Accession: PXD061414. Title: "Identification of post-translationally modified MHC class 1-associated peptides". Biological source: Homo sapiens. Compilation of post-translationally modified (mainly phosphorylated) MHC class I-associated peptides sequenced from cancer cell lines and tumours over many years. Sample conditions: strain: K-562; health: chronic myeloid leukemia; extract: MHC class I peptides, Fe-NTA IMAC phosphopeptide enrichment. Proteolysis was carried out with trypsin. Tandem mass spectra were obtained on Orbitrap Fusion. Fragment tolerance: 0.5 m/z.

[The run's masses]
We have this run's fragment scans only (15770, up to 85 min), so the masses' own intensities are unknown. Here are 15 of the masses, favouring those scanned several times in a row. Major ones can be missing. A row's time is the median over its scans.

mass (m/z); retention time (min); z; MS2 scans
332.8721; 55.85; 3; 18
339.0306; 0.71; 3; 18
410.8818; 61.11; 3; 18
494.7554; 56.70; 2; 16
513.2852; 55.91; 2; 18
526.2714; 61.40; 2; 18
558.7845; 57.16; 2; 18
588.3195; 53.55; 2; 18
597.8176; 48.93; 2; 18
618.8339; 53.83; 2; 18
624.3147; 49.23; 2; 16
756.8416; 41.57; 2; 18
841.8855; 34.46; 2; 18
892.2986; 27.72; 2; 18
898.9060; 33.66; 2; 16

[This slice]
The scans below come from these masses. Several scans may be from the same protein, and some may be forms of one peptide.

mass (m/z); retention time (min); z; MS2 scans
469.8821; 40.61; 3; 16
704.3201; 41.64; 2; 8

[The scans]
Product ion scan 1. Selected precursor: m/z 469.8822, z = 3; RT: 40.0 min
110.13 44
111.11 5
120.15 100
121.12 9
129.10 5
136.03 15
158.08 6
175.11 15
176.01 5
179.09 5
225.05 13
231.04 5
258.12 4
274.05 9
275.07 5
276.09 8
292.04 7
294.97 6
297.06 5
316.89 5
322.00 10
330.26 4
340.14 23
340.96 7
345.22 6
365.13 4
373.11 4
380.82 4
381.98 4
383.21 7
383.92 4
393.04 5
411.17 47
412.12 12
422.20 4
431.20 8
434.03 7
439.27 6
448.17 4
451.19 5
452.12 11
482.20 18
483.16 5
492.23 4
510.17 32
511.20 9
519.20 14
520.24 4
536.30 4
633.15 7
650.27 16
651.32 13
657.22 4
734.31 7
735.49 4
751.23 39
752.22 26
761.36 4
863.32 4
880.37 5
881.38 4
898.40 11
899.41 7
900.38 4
Proposed sequence: unidentified

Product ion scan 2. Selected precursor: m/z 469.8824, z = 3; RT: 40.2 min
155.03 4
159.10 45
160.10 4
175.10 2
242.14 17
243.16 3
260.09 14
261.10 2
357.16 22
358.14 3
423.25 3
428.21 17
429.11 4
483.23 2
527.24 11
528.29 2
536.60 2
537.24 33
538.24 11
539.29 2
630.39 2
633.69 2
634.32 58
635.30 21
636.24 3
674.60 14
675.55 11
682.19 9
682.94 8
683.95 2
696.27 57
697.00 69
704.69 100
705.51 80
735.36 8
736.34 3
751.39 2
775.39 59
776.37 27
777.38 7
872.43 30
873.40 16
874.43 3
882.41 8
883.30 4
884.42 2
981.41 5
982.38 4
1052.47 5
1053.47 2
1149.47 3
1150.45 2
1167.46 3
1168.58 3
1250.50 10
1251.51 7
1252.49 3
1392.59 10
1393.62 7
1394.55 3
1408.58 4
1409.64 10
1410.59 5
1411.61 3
Proposed sequence: no reliable match

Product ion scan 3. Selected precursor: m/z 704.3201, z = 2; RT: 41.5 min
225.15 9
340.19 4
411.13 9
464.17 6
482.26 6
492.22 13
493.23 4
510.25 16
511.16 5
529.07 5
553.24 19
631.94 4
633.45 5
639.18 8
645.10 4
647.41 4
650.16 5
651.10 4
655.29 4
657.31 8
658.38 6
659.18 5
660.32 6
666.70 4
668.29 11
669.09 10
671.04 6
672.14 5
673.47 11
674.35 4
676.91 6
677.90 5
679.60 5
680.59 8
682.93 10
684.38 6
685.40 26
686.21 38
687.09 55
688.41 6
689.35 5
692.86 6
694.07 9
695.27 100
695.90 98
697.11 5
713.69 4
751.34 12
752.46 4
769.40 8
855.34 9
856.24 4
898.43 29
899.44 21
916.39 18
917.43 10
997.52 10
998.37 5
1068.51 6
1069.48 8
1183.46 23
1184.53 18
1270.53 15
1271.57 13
Proposed sequence: HSDAVFT[-18.0106]DNYTR
Estimated confidence: 70%
Runners-up: HSDAVFTD[-18.0106]NYTR, probability 15%
The peaks do not settle the modification site.
Marked peaks (top candidate): parent-H2O²⁺ 695.27, y7 898.43, y10 1183.46, y7+i 899.44, y4 553.24, y10+i 1184.53, b5 510.25, y11 1270.53, y11+i 1271.57, b5-H2O 492.22, y6 751.34, y5 668.29, y8 997.52, b8 855.34, b2 225.15, b4 411.13, b6 657.31, a5 482.26, y9 1068.51, y8+i 998.37, b5+i 511.16, b8+i 856.24, b3 340.19, y6+i 752.46

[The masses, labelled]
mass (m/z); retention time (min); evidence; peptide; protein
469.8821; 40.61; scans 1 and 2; unknown; -
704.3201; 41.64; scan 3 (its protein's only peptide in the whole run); HSDAVFT[-18.0106]DNYTR (site uncertain); VIP (rests on one peptide)